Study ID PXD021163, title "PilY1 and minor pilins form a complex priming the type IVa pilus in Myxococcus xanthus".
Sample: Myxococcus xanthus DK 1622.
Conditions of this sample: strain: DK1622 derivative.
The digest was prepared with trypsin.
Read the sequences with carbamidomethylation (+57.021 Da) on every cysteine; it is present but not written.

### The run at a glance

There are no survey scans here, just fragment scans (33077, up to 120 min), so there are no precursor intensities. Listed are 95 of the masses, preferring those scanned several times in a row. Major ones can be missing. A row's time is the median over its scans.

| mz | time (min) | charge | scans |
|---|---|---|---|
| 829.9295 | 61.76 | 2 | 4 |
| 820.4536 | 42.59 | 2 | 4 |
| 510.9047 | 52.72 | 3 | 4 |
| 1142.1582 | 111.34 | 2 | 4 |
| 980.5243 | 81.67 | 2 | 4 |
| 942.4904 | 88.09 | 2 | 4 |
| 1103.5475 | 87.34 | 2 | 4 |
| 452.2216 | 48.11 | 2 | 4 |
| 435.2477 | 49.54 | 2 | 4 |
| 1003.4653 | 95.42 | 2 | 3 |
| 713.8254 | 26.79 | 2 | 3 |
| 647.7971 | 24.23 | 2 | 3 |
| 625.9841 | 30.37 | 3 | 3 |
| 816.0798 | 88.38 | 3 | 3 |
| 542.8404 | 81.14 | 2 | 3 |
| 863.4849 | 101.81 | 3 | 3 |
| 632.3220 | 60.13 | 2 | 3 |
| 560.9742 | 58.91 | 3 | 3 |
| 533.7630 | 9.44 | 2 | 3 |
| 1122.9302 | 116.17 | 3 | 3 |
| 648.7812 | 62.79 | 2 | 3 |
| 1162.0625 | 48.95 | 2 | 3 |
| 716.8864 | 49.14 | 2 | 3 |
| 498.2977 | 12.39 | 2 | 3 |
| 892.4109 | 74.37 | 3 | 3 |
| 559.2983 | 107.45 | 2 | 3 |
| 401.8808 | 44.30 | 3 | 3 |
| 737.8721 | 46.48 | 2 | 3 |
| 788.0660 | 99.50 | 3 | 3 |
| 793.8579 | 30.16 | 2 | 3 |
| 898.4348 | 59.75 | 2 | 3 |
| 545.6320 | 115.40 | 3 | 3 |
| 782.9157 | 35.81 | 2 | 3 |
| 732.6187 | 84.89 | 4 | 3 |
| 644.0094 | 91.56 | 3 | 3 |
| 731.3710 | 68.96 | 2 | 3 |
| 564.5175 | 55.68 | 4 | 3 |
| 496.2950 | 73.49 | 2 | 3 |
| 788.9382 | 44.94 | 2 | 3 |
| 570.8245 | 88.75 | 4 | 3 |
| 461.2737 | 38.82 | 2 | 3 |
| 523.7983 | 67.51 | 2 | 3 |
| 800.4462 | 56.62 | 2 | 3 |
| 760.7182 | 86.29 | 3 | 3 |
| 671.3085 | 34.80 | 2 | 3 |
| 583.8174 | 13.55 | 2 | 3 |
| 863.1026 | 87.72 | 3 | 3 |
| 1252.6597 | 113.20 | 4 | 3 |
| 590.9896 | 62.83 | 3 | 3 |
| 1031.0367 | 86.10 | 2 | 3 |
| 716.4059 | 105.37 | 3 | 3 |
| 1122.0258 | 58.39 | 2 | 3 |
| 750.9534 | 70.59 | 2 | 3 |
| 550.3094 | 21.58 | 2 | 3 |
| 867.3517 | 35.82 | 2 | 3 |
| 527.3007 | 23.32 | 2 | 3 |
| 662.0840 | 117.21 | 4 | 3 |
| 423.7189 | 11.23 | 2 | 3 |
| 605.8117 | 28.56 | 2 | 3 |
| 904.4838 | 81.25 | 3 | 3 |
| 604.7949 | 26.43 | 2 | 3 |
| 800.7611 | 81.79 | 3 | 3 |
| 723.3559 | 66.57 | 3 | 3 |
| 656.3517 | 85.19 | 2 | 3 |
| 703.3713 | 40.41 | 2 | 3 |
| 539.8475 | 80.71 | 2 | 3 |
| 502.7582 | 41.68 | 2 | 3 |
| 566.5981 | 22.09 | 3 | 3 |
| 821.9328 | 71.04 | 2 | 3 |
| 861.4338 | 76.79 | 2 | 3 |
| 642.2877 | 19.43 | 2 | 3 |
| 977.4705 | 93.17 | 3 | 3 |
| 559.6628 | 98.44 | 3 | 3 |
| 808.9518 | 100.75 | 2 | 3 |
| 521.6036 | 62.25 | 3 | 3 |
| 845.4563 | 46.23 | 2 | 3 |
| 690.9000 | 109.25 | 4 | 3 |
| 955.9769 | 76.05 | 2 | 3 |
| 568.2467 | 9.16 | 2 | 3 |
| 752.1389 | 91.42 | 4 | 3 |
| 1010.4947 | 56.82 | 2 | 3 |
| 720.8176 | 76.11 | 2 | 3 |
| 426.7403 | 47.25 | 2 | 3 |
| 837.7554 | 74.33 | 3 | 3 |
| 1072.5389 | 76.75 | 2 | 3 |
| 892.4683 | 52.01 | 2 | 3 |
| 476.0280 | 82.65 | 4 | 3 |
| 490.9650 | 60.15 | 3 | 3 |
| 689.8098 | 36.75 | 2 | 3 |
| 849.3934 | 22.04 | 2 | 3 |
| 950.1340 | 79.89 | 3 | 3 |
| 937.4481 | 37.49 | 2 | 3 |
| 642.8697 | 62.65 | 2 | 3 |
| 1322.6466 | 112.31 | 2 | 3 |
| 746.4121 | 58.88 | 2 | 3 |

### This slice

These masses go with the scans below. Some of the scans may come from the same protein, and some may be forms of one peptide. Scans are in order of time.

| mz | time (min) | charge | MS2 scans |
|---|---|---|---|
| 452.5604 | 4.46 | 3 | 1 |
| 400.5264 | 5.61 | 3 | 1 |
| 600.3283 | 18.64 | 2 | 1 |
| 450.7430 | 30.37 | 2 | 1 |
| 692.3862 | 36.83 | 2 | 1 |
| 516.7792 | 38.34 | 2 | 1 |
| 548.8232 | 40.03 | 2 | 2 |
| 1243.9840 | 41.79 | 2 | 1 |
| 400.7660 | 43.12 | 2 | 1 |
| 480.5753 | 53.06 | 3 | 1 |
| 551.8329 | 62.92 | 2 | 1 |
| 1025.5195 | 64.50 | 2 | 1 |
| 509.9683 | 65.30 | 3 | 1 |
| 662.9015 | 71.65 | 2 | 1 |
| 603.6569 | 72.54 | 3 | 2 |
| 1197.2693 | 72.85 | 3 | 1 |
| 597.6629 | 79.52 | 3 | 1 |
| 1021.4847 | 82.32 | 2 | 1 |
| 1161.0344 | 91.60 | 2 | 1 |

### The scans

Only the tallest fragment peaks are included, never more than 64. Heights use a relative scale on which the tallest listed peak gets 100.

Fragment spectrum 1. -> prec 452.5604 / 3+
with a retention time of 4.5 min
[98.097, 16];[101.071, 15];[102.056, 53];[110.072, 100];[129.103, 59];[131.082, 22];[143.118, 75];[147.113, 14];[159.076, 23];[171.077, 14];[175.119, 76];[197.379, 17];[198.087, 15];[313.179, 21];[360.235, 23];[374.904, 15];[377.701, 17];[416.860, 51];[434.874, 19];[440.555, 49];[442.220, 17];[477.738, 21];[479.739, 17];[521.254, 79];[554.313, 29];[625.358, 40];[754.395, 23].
Matched peaks:
175.119 y(1) +R
360.235 y(3) +GK
554.313 y(5) +GH
625.358 y(6) +A
313.179 y(6)(2+)
754.395 y(7) +E
377.701 y(7)(2+)
442.220 y(8)(2+) +E
477.738 y(9)(2+) +A
521.254 y(10)(2+) +S
198.087 b(2)-18
101.071 a(1)
131.082 internal SA-28
159.076 internal SA
102.056 imm. E
110.072 imm. H
Top candidate: QSVSAEEAGHGKR
Est. probability: 99%
Lower-ranked matches: -
Protein: HTH OST-type domain-containing protein (MXAN_0030, Q1DGB0)

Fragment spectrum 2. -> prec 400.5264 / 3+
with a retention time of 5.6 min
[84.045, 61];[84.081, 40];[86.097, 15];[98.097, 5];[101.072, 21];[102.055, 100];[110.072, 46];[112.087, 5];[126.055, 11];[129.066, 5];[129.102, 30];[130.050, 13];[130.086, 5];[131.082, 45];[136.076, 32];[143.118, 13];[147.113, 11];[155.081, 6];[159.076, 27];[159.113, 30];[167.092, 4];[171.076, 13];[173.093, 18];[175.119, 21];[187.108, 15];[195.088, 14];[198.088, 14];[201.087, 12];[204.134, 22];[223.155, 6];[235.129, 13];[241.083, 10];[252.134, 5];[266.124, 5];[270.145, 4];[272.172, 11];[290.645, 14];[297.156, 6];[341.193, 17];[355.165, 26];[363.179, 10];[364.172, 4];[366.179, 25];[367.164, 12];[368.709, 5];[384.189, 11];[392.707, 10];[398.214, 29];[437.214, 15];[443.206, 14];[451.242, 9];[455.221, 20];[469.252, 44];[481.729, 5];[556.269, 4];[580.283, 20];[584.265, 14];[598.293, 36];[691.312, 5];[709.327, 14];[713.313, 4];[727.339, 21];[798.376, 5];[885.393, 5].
Compared with scan 1, this peptide measures about 156.10 Da lighter. Moved by the same mass, divided by the ion's charge: scan 1's y(3) to 204.134 (y(2) here), y(5) to 398.214 (y(4) here), y(6) to 469.252 (y(5) here), y(6)(2+) to 235.129 (y(5)(2+) here), y(7) to 598.293 (y(6) here).
Matched peaks:
147.113 y(1) +K
204.134 y(2) +G
341.193 y(3) +H
398.214 y(4) +G
469.252 y(5) +A
235.129 y(5)(2+)
598.293 y(6) +E
727.339 y(7) +E
364.172 y(7)(2+)
798.376 y(8) +A
443.206 y(9)(2+) +S
129.102 y(1)-18
130.086 y(1)-17
187.108 y(2)-17
580.283 y(6)-18
290.645 y(6)-18(2+)
709.327 y(7)-18
355.165 y(7)-18(2+)
198.088 b(2)-18
297.156 b(3)-18
384.189 b(4)-18
455.221 b(5)-18
584.265 b(6)-18
713.313 b(7)-18
101.072 a(1)
129.066 internal AG
131.082 internal SA-28
159.076 internal SA
167.092 internal GH-28
173.093 internal AE-28
195.088 internal GH
201.087 internal AE
266.124 internal AGH
84.045 imm. E-18
84.081 imm. K-17
102.055 imm. E
110.072 imm. H
Top candidate: QSVSAEEAGHGK
Est. probability: 99%
Lower-ranked matches: -
Protein: HTH OST-type domain-containing protein (MXAN_0030, Q1DGB0)

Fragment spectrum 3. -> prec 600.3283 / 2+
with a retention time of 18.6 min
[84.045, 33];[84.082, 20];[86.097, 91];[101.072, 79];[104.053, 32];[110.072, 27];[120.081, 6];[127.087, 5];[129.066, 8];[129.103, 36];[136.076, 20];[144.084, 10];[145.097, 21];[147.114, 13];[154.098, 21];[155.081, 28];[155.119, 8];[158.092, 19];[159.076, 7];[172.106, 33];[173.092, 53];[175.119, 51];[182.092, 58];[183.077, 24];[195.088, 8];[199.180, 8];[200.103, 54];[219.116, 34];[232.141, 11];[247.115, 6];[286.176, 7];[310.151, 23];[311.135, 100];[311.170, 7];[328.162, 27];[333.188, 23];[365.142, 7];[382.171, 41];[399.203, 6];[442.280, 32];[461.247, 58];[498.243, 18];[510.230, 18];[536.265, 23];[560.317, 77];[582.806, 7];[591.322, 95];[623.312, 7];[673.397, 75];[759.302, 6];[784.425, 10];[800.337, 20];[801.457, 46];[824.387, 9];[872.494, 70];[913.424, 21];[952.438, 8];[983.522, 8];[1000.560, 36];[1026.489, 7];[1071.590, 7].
Matched peaks:
175.119 y(1) +R
232.141 y(2) +G
333.188 y(3) +T
461.247 y(4) +Q
560.317 y(5) +V
673.397 y(6) +L
801.457 y(7) +Q
872.494 y(8) +A
1000.560 y(9) +Q
1071.590 y(10) +A
200.103 b(2) +QA
328.162 b(3) +Q
399.203 b(4) +A
158.092 y(1)-17
784.425 y(7)-17
983.522 y(9)-17
182.092 b(2)-18
183.077 b(2)-17
310.151 b(3)-18
311.135 b(3)-17
382.171 b(4)-17
510.230 b(5)-17
623.312 b(6)-17
101.072 a(1)
172.106 a(2)
591.322 parent-18(2+)
159.076 internal TG
84.045 imm. Q-17
86.097 imm. L/I
Top candidate: QAQAQLVQTGR
Est. probability: 99%
Lower-ranked matches: -
Protein: histidine kinase (MXAN_7206, Q1CWA4)

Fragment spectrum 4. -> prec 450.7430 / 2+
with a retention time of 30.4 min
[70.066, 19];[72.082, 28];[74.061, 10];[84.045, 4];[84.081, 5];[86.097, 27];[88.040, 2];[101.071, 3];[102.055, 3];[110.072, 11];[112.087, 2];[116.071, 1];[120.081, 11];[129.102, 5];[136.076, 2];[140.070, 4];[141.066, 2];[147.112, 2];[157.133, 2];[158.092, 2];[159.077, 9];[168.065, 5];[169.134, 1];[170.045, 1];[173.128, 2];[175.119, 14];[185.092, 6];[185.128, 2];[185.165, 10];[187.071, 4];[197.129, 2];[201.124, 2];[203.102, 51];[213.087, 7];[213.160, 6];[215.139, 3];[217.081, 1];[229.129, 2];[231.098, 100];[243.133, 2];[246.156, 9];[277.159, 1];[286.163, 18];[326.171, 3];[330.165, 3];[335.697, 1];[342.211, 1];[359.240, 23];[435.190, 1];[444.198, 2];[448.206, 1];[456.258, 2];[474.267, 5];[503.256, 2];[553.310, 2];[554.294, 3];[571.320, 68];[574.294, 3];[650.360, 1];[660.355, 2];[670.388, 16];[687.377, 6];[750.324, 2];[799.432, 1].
Matched peaks:
175.119 y(1) +R
246.156 y(2) +A
359.240 y(3) +I
474.267 y(4) +D
571.320 y(5) +P
286.163 y(5)(2+)
670.388 y(6) +V
335.697 y(6)(2+)
799.432 y(7) +E
231.098 b(2) +TE
330.165 b(3) +V
158.092 y(1)-17
229.129 y(2)-17
342.211 y(3)-17
456.258 y(4)-18
553.310 y(5)-18
554.294 y(5)-17
277.159 y(5)-18(2+)
213.087 b(2)-18
74.061 a(1)
203.102 a(2)
157.133 internal IA-28
169.134 internal VP-28
185.128 internal IA
197.129 internal VP
326.171 internal EVP
70.066 imm. P
72.082 imm. V
84.045 imm. E-18
86.097 imm. L/I
88.040 imm. D
102.055 imm. E
112.087 imm. R-17
Top candidate: TEVPDIAR
Est. probability: 99%
Lower-ranked matches: -
Protein: HTH OST-type domain-containing protein (MXAN_0030, Q1DGB0)

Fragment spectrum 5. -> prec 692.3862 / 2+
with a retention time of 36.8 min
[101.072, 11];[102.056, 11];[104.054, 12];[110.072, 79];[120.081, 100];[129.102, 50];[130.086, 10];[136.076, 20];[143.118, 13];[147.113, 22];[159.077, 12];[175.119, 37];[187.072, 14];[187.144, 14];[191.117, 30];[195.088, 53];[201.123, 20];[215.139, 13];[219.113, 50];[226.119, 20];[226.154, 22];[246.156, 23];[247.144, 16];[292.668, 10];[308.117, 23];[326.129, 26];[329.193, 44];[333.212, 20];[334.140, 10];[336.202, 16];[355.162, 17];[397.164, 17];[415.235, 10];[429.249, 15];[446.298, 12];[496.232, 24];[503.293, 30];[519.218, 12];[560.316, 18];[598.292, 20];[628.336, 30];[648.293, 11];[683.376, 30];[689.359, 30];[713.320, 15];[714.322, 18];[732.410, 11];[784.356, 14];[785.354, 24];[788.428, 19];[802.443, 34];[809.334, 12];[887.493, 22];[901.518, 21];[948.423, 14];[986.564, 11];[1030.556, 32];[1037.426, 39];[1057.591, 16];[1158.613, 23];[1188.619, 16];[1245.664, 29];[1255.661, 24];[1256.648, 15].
Matched peaks:
175.119 y(1) +R
503.293 y(4) +LNT
689.359 y(6) +AD
802.443 y(7) +L
901.518 y(8) +V
1030.556 y(9) +E
1158.613 y(10) +Q
1255.661 y(11) +P
628.336 y(11)(2+)
226.154 b(2) +KP
336.202 b(3)-18
683.376 parent-18(2+)
355.162 internal PQE
101.072 imm. Q
102.056 imm. E
Top candidate: KPQEVLADLNTR
Est. probability: 99%
Lower-ranked matches: -
Protein: Lipoprotein (MXAN_4984, Q1D2I3)

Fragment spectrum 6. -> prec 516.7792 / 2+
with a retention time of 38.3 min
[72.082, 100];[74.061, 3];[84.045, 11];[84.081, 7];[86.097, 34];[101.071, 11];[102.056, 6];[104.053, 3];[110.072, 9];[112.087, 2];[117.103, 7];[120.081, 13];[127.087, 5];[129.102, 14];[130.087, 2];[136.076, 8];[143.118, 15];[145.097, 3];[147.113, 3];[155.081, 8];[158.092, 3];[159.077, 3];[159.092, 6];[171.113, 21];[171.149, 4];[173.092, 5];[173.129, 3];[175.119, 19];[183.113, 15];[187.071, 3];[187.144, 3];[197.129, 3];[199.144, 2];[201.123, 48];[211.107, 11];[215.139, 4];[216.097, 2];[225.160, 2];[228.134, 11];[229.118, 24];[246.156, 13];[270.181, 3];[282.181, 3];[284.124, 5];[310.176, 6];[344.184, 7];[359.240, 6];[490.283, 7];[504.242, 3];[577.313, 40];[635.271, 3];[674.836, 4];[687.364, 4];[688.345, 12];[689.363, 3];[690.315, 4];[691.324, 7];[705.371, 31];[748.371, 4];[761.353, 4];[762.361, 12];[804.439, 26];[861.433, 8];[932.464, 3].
Matched peaks:
175.119 y(1) +R
246.156 y(2) +A
359.240 y(3) +L
490.283 y(4) +M
577.313 y(5) +S
705.371 y(6) +Q
804.439 y(7) +V
229.118 b(2) +EV
158.092 y(1)-17
687.364 y(6)-18
688.345 y(6)-17
344.184 y(6)-18(2+)
211.107 b(2)-18
310.176 b(3)-18
102.056 a(1)
201.123 a(2)
171.149 internal VV-28
199.144 internal VV
216.097 internal QS
228.134 internal VQ
72.082 imm. V
84.045 imm. E-18
86.097 imm. L/I
101.071 imm. Q
104.053 imm. M
112.087 imm. R-17
Top candidate: EVVQSMLAR
Est. probability: 99%
Lower-ranked matches: -
Protein: HTH OST-type domain-containing protein (MXAN_0030, Q1DGB0)

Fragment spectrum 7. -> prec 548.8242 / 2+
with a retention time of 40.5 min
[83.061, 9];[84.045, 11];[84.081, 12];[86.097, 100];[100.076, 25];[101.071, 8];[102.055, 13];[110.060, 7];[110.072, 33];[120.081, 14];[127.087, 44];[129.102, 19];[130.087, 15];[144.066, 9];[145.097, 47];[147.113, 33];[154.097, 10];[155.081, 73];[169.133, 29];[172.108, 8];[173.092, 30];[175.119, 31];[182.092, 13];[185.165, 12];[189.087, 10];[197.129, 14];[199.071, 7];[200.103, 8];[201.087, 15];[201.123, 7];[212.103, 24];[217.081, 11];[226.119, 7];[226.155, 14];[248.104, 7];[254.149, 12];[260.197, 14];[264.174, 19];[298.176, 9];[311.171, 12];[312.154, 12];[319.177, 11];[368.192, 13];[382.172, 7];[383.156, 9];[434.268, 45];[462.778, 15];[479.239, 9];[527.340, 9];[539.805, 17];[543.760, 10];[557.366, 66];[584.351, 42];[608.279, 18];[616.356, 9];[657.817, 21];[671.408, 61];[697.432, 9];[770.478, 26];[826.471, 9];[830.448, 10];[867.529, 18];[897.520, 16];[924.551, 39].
Matched peaks:
147.113 y(1) +K
260.197 y(2) +I
557.366 y(5) +PSL
671.408 y(6) +N
770.478 y(7) +V
867.529 y(8) +P
434.268 y(8)(2+)
924.551 y(9) +G
462.778 y(9)(2+)
173.092 b(2) +AT
129.102 y(1)-18
130.087 y(1)-17
155.081 b(2)-18
212.103 b(3)-18
145.097 a(2)
169.133 internal PV-28
197.129 internal PV
201.123 internal SL
254.149 internal GPV
298.176 internal PSL
311.171 internal PVN
368.192 internal GPVN
84.081 imm. K-17
86.097 imm. L/I
Top candidate: ATGPVNPSLIK
Est. probability: 99%
Lower-ranked matches: -
Protein: HTH OST-type domain-containing protein (MXAN_0030, Q1DGB0)

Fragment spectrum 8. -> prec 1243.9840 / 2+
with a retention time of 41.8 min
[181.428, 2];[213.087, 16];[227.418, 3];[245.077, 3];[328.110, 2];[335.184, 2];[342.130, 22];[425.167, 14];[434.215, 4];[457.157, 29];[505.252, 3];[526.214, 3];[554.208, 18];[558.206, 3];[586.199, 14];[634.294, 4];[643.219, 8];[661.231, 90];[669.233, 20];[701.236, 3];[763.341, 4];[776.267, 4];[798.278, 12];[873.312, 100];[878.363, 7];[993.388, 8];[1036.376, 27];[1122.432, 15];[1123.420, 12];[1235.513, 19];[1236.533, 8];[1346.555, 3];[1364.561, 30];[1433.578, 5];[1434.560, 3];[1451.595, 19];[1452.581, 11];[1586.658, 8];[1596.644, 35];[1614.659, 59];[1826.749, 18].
Matched peaks:
661.231 y(6)
873.312 y(8) +PD
1036.376 y(9) +Y
434.215 b(5)
505.252 b(6) +A
634.294 b(7) +E
763.341 b(8) +E
878.363 b(9) +D
993.388 b(10) +D
1122.432 b(11) +E
1235.513 b(12) +L
1364.561 b(13) +E
1451.595 b(14) +S
1614.659 b(15) +Y
1826.749 b(17) +PD
643.219 y(6)-18
1346.555 b(13)-18
1433.578 b(14)-18
1596.644 b(15)-18
1586.658 a(15)
213.087 internal PD
245.077 internal ED
342.130 internal PDE
425.167 internal PDPD
457.157 internal DPDE
554.208 internal PDPDE
586.199 internal PDEDE
669.233 internal PDPDED
Top candidate: GPAHAAEEDDELESYPDPDEDEG
Est. probability: 99%
Lower-ranked matches: -
Protein: HTH OST-type domain-containing protein (MXAN_0030, Q1DGB0)

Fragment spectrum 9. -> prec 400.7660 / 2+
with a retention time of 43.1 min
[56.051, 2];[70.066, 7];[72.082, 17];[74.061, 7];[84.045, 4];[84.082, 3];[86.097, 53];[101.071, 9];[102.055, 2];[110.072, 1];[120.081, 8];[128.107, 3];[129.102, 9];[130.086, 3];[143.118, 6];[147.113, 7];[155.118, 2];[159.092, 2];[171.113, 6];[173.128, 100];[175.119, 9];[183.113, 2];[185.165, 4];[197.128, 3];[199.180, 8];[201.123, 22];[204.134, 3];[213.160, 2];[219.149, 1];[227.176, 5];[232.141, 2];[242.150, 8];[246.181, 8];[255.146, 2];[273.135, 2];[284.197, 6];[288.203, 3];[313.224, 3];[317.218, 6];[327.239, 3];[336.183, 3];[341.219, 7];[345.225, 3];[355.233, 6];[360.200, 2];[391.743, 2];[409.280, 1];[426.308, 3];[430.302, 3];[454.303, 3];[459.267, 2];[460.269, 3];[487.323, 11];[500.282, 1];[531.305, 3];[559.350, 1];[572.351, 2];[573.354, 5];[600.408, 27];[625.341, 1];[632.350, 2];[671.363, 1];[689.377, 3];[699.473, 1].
Matched peaks:
147.113 y(1) +K
246.181 y(2) +V
317.218 y(3) +A
430.302 y(4) +L
487.323 y(5) +G
600.408 y(6) +I
699.473 y(7) +V
201.123 b(2) +TV
129.102 y(1)-18
130.086 y(1)-17
183.113 b(2)-18
74.061 a(1)
173.128 a(2)
185.165 internal VI-28
213.160 internal VI
242.150 internal GLA
284.197 internal IGL
341.219 internal GLAV
355.233 internal IGLA
72.082 imm. V
84.082 imm. K-17
86.097 imm. L/I
Top candidate: TVIGLAVK
Est. probability: 99%
Lower-ranked matches: -
Protein: HTH OST-type domain-containing protein (MXAN_0030, Q1DGB0)
Another precursor seems to contribute: LGTWLGR [z=2] - b(2) 171.113, y(1) 175.119, y(2) 232.141, y(3) 345.225, y(4) 531.305, y(5) 632.350, y(6) 689.377

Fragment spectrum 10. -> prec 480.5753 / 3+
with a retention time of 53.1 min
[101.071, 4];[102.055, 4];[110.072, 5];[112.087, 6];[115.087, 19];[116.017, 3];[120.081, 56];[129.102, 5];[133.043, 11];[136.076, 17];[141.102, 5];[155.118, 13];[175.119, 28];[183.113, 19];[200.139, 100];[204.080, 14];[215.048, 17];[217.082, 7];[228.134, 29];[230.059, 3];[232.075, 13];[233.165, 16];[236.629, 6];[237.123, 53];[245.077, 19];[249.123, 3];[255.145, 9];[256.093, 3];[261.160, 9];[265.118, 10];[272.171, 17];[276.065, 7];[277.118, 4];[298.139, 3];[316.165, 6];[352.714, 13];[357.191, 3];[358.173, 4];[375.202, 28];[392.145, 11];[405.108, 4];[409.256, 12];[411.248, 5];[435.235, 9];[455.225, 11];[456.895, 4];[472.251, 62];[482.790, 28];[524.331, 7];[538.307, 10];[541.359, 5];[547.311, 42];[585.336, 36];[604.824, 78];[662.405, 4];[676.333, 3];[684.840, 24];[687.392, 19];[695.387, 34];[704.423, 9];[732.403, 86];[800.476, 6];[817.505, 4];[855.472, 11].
Matched peaks:
175.119 y(1) +R
272.171 y(2) +P
541.359 y(4) +LR
704.423 y(5) +Y
352.714 y(5)(2+)
817.505 y(6) +I
409.256 y(6)(2+)
482.790 y(7)(2+) +F
547.311 y(8)(2+) +E
604.824 y(9)(2+) +D
684.840 y(10)(2+) +C
456.895 y(10)(3+)
232.075 b(2) +AC
255.145 y(2)-17
411.248 y(3)-17
524.331 y(4)-17
687.392 y(5)-17
800.476 y(6)-17
538.307 y(8)-18(2+)
676.333 y(10)-17(2+)
204.080 a(2)
392.145 internal DEF
405.108 internal CDE
102.055 imm. E
112.087 imm. R-17
120.081 imm. F
133.043 imm. C(cam)
136.076 imm. Y
Top candidate: ACDEFIYLRPR
Est. probability: 99%
Lower-ranked matches: -
Protein: HTH OST-type domain-containing protein (MXAN_0030, Q1DGB0)
Another precursor seems to contribute: NLFLPAER [z=2] - b(2) 228.134, b(3) 375.202, y(4) 472.251, b(5) 585.336, y(6) 732.403

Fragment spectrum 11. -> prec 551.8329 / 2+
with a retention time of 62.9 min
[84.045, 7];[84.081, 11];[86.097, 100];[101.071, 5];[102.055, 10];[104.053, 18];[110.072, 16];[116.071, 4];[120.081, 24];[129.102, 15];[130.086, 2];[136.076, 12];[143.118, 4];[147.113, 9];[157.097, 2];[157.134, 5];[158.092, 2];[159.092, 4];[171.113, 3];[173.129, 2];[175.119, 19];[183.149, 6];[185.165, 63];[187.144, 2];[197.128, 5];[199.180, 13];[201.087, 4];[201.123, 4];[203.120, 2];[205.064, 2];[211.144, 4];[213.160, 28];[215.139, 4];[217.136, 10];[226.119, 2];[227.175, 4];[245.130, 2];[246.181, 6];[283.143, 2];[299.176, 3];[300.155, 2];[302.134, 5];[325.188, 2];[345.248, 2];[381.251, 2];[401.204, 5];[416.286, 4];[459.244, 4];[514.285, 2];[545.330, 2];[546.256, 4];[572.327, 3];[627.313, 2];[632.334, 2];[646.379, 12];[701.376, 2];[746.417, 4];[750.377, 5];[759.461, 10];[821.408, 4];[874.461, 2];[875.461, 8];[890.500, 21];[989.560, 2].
Matched peaks:
147.113 y(1) +K
246.181 y(2) +V
345.248 y(3) +V
416.286 y(4) +A
545.330 y(5) +E
646.379 y(6) +T
759.461 y(7) +L
890.500 y(8) +M
213.160 b(2) +LV
129.102 y(1)-18
130.086 y(1)-17
185.165 a(2)
143.118 internal AV-28
171.113 internal AV
187.144 internal LT-28
197.128 internal LT-18
201.087 internal EA
215.139 internal LT
217.136 internal ML-28
245.130 internal ML
300.155 internal EAV
302.134 internal TEA
401.204 internal TEAV
84.045 imm. E-18
84.081 imm. K-17
86.097 imm. L/I
102.055 imm. E
104.053 imm. M
Top candidate: LVMLTEAVVK
Est. probability: 99%
Lower-ranked matches: -
Protein: Lipoprotein (MXAN_4984, Q1D2I3)

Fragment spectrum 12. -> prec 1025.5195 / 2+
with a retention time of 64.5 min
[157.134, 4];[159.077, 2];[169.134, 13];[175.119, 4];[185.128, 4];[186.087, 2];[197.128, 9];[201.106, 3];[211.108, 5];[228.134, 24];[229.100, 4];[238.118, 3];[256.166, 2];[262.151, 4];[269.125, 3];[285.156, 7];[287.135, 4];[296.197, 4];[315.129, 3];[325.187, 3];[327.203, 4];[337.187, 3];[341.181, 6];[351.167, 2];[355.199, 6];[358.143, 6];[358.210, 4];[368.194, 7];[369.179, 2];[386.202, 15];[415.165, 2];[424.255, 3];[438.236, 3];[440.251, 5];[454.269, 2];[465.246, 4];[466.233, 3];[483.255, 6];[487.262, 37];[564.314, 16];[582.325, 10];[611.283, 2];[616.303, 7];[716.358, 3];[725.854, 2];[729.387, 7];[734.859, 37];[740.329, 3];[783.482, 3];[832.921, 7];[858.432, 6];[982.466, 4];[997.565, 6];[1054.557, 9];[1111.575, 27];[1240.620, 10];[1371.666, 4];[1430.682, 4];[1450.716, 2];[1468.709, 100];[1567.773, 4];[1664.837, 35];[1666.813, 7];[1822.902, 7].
Matched peaks:
175.119 y(1) +R
262.151 y(2) +S
487.262 y(5) +PGA
616.303 y(6) +E
729.387 y(7) +L
858.432 y(8) +E
1054.557 y(10) +PV
1111.575 y(11) +G
1240.620 y(12) +E
1371.666 y(13) +M
1468.709 y(14) +P
734.859 y(14)(2+)
1567.773 y(15) +V
1664.837 y(16) +P
832.921 y(16)(2+)
1822.902 y(18) +GT
228.134 b(2) +VQ
285.156 b(3) +G
386.202 b(4) +T
483.255 b(5) +P
582.325 b(6) +V
1450.716 y(14)-18
725.854 y(14)-18(2+)
211.108 b(2)-17
368.194 b(4)-18
369.179 b(4)-17
465.246 b(5)-18
466.233 b(5)-17
564.314 b(6)-18
358.210 a(4)
159.077 internal GT
169.134 internal PV-28
186.087 internal QG
197.128 internal PV
201.106 internal PM-28
229.100 internal PM
269.125 internal QGT-18
287.135 internal QGT
355.199 internal GTPV
358.143 internal PME
415.165 internal PMEG
611.283 internal PVPMEG
Top candidate: VQGTPVPMEGPVELEPGASR
Est. probability: 99%
Lower-ranked matches: -
Protein: histidine kinase (MXAN_7206, Q1CWA4)

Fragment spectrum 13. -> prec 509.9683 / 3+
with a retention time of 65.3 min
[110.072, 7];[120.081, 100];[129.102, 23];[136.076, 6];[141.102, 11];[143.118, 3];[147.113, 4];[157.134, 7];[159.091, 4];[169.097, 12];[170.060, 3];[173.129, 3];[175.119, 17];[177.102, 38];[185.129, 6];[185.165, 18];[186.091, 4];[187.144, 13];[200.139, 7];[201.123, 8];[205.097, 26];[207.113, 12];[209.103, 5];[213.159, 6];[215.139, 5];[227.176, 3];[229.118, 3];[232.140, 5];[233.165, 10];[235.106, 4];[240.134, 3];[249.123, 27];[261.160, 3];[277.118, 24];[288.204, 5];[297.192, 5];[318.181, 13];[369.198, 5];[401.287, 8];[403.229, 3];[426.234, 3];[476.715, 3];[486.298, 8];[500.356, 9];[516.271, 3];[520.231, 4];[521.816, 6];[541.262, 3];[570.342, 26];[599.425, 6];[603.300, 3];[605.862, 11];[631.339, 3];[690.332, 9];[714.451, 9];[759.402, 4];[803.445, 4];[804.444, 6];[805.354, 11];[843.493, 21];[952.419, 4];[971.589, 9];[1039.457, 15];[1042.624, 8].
Matched peaks:
175.119 y(1) +R
288.204 y(2) +L
401.287 y(3) +I
500.356 y(4) +V
599.425 y(5) +V
714.451 y(6) +D
843.493 y(7) +E
971.589 y(8) +K
486.298 y(8)(2+)
1042.624 y(9) +A
521.816 y(9)(2+)
570.342 y(10)(2+) +P
605.862 y(11)(2+) +A
205.097 b(2) +GF
318.181 b(3) +L
177.102 a(2)
141.102 internal AP-28
157.134 internal LA-28
169.097 internal AP
185.129 internal LA
185.165 internal VI-28
200.139 internal AK
213.159 internal VI
227.176 internal IL
233.165 internal FL-28
240.134 internal APA
261.160 internal FL
297.192 internal PAK
426.234 internal PAKE
541.262 internal PAKED
120.081 imm. F
Top candidate: GFLAPAKEDVVILR
Est. probability: 99%
Lower-ranked matches: -
Protein: Lipoprotein (MXAN_4984, Q1D2I3)
Another precursor seems to contribute: FEVISFDSSFHGR [z=3] - y(2) 232.140, b(2) 277.118, y(3) 369.198, y(4) 516.271, y(5) 603.300, y(6) 690.332, y(7) 805.354, y(9) 1039.457

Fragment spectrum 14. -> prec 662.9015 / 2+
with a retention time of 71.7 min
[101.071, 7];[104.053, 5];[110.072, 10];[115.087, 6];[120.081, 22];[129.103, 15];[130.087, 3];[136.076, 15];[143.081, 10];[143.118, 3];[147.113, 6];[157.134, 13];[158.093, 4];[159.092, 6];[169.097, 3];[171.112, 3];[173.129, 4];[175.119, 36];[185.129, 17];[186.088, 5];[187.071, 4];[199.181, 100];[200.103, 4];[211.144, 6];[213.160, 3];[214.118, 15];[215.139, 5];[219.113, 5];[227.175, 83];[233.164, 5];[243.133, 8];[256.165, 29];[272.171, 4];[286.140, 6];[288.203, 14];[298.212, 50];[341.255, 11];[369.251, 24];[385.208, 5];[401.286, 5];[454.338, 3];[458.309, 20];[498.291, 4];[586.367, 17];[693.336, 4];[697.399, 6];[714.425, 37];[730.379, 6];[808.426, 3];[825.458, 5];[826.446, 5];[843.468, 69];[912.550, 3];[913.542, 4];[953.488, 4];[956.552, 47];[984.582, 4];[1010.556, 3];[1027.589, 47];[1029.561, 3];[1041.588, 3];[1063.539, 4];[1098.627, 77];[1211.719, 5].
Matched peaks:
175.119 y(1) +R
288.203 y(2) +L
401.286 y(3) +L
458.309 y(4) +G
586.367 y(5) +Q
714.425 y(6) +Q
843.468 y(7) +E
956.552 y(8) +L
1027.589 y(9) +A
1098.627 y(10) +A
1211.719 y(11) +L
227.175 b(2) +LL
298.212 b(3) +A
369.251 b(4) +A
158.093 y(1)-17
697.399 y(6)-17
825.458 y(7)-18
826.446 y(7)-17
1010.556 y(9)-17
199.181 a(2)
341.255 a(4)
115.087 internal AA-28
143.081 internal AA
143.118 internal GL-28
157.134 internal LA-28
171.112 internal GL
185.129 internal LA
186.088 internal QG
215.139 internal LE-28
243.133 internal LE
256.165 internal LAA
385.208 internal AALE
101.071 imm. Q
Top candidate: LLAALEQQGLLR
Est. probability: 99%
Lower-ranked matches: -
Protein: HTH OST-type domain-containing protein (MXAN_0030, Q1DGB0)

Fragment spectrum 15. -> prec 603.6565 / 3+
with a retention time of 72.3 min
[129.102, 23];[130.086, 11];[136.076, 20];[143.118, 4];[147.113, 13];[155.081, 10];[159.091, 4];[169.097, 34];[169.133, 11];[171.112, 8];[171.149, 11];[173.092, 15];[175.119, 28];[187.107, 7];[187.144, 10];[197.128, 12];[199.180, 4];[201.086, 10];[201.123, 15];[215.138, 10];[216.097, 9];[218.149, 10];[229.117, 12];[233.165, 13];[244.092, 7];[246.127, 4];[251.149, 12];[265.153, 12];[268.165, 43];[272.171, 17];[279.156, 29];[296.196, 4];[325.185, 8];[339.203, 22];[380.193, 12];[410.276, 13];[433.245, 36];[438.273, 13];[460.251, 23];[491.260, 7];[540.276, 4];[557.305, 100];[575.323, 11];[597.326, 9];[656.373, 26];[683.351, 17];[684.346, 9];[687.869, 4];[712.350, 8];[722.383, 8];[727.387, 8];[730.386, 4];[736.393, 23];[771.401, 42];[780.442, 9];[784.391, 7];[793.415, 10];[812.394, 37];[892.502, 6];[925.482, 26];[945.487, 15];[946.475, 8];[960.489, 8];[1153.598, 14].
Matched peaks:
175.119 y(1) +R
460.251 y(4) +PST
557.305 y(5) +P
279.156 y(5)(2+)
656.373 y(6) +V
771.401 y(7) +D
251.149 b(2) +LH
380.193 b(3) +E
683.351 b(6) +FGV
812.394 b(7) +E
925.482 b(8) +L
1153.598 b(10) +ID
540.276 y(5)-17
Top candidate: LHEFGVELIDVPPSTR
Est. probability: 99%
Lower-ranked matches: -
Protein: HTH OST-type domain-containing protein (MXAN_0030, Q1DGB0)

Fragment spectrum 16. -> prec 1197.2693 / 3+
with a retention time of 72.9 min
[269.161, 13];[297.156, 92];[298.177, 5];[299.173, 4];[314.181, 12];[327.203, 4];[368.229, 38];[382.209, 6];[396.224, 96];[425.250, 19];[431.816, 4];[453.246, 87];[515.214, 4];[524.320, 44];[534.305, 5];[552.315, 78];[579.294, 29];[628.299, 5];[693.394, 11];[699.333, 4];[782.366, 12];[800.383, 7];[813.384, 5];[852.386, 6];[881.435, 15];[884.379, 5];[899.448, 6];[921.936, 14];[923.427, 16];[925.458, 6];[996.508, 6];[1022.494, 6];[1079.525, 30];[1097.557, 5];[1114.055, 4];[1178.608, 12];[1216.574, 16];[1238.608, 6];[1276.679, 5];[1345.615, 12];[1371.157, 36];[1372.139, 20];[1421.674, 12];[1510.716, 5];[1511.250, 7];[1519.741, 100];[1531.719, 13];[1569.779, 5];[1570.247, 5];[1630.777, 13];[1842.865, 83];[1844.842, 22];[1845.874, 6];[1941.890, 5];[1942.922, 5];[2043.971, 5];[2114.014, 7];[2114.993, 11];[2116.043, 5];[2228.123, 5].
Matched peaks:
579.294 y(5)
852.386 y(8) +ASD
923.427 y(9) +A
1022.494 y(10) +V
1079.525 y(11) +G
1216.574 y(12) +H
1345.615 y(13) +E
1531.719 y(15) +SV
1630.777 y(16) +V
1842.865 y(18) +PD
921.936 y(18)(2+)
2114.014 y(21) +ATV
1114.055 y(22)(2+) +I
1371.157 y(28)(2+)
1421.674 y(29)(2+) +T
1519.741 y(31)(2+) +PV
382.209 b(5)
453.246 b(6) +A
552.315 b(7) +V
534.305 b(7)-18
425.250 a(6)
524.320 a(7)
297.156 internal PGAA
298.177 internal PVT
299.173 internal GAAV
396.224 internal PGAAV
515.214 internal PASSGD
Top candidate: GVPGAAVPVTPASSGDIATVPDVSVEHGVAASDATTMR
Est. probability: 90%
Lower-ranked matches: -
Protein: histidine kinase (MXAN_7206, Q1CWA4)

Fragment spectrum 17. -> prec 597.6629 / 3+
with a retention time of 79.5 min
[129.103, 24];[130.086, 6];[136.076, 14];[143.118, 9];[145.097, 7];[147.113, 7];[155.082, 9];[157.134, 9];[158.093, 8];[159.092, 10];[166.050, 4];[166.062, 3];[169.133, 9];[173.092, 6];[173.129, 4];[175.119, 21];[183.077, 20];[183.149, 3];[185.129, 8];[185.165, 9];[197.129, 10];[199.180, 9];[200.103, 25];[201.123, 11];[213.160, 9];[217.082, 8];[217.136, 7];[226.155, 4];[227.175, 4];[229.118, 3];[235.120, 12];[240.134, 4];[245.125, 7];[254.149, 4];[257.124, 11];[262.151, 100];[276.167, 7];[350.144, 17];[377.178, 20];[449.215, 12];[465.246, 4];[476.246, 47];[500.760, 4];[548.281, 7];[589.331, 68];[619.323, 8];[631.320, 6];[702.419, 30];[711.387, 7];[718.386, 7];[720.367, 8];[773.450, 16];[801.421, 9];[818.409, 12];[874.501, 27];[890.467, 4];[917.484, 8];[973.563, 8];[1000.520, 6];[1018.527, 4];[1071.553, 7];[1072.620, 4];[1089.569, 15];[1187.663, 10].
Matched peaks:
175.119 y(1) +R
262.151 y(2) +S
377.178 y(3) +D
476.246 y(4) +V
589.331 y(5) +L
702.419 y(6) +I
773.450 y(7) +A
874.501 y(8) +T
973.563 y(9) +V
1187.663 y(11) +DV
711.387 y(13)(2+) +PH
200.103 b(2) +AQ
257.124 b(3) +G
818.409 b(8)
917.484 b(9) +V
1018.527 b(10) +T
1089.569 b(11) +A
158.093 y(1)-17
245.125 y(2)-17
183.077 b(2)-17
1000.520 b(10)-18
500.760 b(10)-18(2+)
1071.553 b(11)-18
145.097 internal TA-28
155.082 internal TA-18
157.134 internal AI-28
173.092 internal TA
173.129 internal VT-28
185.129 internal AI
185.165 internal LV-28
199.180 internal IL-28
201.123 internal VT
213.160 internal LV
227.175 internal IL
235.120 internal PH
350.144 internal PHD
449.215 internal PHDV
548.281 internal PHDVV
Top candidate: AQGLPHDVVTAILVDSR
Est. probability: 99%
Lower-ranked matches: -
Protein: histidine kinase (MXAN_7206, Q1CWA4)

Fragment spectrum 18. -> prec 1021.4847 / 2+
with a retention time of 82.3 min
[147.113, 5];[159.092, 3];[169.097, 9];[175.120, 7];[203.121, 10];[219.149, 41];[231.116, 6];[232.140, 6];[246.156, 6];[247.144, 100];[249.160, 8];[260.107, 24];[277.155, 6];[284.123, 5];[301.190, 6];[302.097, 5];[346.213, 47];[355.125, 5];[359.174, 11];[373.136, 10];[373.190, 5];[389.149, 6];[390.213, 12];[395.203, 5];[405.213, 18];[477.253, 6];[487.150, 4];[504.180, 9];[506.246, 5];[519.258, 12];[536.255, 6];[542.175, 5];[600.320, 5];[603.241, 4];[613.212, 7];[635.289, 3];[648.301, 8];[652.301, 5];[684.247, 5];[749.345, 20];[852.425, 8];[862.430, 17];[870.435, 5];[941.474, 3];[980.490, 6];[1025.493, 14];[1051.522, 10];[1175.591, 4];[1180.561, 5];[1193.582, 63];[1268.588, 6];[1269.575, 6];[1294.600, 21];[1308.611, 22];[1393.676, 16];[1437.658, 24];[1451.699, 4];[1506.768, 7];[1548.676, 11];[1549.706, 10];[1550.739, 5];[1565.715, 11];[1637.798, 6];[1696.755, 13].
Matched peaks:
147.113 y(1) +K
390.213 y(3) +GW
519.258 y(4) +E
648.301 y(5) +E
749.345 y(6) +T
862.430 y(7) +L
1025.493 y(8) +Y
1193.582 y(10) +PA
1308.611 y(11) +D
1437.658 y(12) +E
1565.715 y(13) +Q
1696.755 y(14) +M
247.144 b(2) +VF
346.213 b(3) +V
477.253 b(4) +M
373.190 y(3)-17
1548.676 y(13)-17
219.149 a(2)
169.097 internal PA
203.121 internal VM-28
231.116 internal VM
260.107 internal MQ
284.123 internal DPA
355.125 internal QED-18
359.174 internal VMQ
373.136 internal QED
389.149 internal MQE
504.180 internal MQED
506.246 internal FVMQ
159.092 imm. W
Top candidate: VFVMQEDPAYLTEEGWK
Est. probability: 99%
Lower-ranked matches: -
Protein: Lipoprotein (MXAN_4984, Q1D2I3)
Another precursor seems to contribute: YIQMLVNEAQSLQEYGR [z=2] - y(1) 175.120, y(2) 232.140, b(2) 277.155, y(3) 395.203, b(3) 405.213, b(4) 536.255, y(5) 652.301, y(7) 852.425, y(9) 1051.522, y(10) 1180.561, y(11) 1294.600, y(12) 1393.676, y(14) 1637.798

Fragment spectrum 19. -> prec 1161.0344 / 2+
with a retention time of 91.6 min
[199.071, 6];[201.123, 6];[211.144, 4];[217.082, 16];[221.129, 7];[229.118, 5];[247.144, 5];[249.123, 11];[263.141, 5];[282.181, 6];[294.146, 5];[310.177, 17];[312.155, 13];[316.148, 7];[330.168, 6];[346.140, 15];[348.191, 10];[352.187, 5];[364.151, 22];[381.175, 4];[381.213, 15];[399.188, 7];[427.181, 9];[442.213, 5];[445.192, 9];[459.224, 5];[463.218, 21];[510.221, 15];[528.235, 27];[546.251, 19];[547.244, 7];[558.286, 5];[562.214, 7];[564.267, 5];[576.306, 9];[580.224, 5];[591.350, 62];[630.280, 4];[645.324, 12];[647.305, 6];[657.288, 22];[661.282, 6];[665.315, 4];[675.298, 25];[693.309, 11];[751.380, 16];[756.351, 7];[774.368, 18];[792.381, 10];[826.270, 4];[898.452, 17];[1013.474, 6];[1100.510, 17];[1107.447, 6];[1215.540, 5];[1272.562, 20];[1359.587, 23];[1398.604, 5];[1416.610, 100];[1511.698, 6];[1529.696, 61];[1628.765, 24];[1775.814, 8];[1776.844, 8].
Matched peaks:
310.177 y(2) +YK
381.213 y(3) +A
591.350 y(5) +PL
751.380 y(6) +C
898.452 y(7) +F
1013.474 y(8) +D
1100.510 y(9) +S
1215.540 y(10) +D
1272.562 y(11) +G
1359.587 y(12) +S
1416.610 y(13) +G
1529.696 y(14) +I
1628.765 y(15) +V
1775.814 y(16) +F
217.082 b(2) +ES
330.168 b(3) +I
445.192 b(4) +D
693.309 b(6) +TF
792.381 b(7) +V
1398.604 y(13)-18
1511.698 y(14)-18
756.351 y(14)-18(2+)
199.071 b(2)-18
312.155 b(3)-18
427.181 b(4)-18
528.235 b(5)-18
675.298 b(6)-18
774.368 b(7)-18
665.315 a(6)
201.123 internal SI
211.144 internal PL
221.129 internal TF-28
229.118 internal ID
247.144 internal FV
249.123 internal TF
282.181 internal PLA
316.148 internal SID
346.140 internal DTF-18
348.191 internal TFV
364.151 internal DTF
442.213 internal CPLA
463.218 internal DTFV
Top candidate: ESIDTFVIGSGDSDFCPLAYK
Est. probability: 99%
Lower-ranked matches: -
Protein: HTH OST-type domain-containing protein (MXAN_0030, Q1DGB0)

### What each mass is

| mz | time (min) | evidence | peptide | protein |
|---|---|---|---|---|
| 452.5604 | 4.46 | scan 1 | QSVSAEEAGHGKR | HTH OST-type domain-containing protein (Q1DGB0) |
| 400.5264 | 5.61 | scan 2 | QSVSAEEAGHGK | HTH OST-type domain-containing protein (Q1DGB0) |
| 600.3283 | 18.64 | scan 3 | QAQAQLVQTGR | histidine kinase (Q1CWA4) |
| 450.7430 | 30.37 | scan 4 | TEVPDIAR | HTH OST-type domain-containing protein (Q1DGB0) |
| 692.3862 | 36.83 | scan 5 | KPQEVLADLNTR | Lipoprotein (Q1D2I3) |
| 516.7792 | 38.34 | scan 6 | EVVQSMLAR | HTH OST-type domain-containing protein (Q1DGB0) |
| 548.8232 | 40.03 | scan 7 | ATGPVNPSLIK | HTH OST-type domain-containing protein (Q1DGB0) |
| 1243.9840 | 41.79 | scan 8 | GPAHAAEEDDELESYPDPDEDEG | HTH OST-type domain-containing protein (Q1DGB0) |
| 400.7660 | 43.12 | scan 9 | TVIGLAVK | HTH OST-type domain-containing protein (Q1DGB0) |
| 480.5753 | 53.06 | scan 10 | ACDEFIYLRPR | HTH OST-type domain-containing protein (Q1DGB0) |
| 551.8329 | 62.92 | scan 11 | LVMLTEAVVK | Lipoprotein (Q1D2I3) |
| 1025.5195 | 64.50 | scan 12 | VQGTPVPMEGPVELEPGASR | histidine kinase (Q1CWA4) |
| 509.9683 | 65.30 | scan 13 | GFLAPAKEDVVILR | Lipoprotein (Q1D2I3) |
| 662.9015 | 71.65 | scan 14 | LLAALEQQGLLR | HTH OST-type domain-containing protein (Q1DGB0) |
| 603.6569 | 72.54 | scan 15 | LHEFGVELIDVPPSTR | HTH OST-type domain-containing protein (Q1DGB0) |
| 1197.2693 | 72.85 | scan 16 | GVPGAAVPVTPASSGDIATVPDVSVEHGVAASDATTMR | histidine kinase (Q1CWA4) |
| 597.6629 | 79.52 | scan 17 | AQGLPHDVVTAILVDSR | histidine kinase (Q1CWA4) |
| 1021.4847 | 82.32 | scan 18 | VFVMQEDPAYLTEEGWK | Lipoprotein (Q1D2I3) |
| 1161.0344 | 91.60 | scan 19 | ESIDTFVIGSGDSDFCPLAYK | HTH OST-type domain-containing protein (Q1DGB0) |

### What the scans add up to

- Scans 1, 2, 4, 6, 7, 8, 9, 10, 14, 15 and 19: 11 peptides of HTH OST-type domain-containing protein (MXAN_0030, Q1DGB0). These scans cover residues 64-79, 101-121, 128-135, 145-155, 169-181, 209-236, 259-270 and 298-320 of its 320 residues.
- Scans 3, 12, 16 and 17: 4 peptides of histidine kinase (MXAN_7206, Q1CWA4). These scans cover residues 440-456, 674-693, 830-840 and 1097-1134 of its 1379 residues.
- Scans 5, 11, 13 and 18: 4 peptides of Lipoprotein (MXAN_4984, Q1D2I3). These scans cover residues 130-141, 206-215, 268-281 and 417-433 of its 472 residues.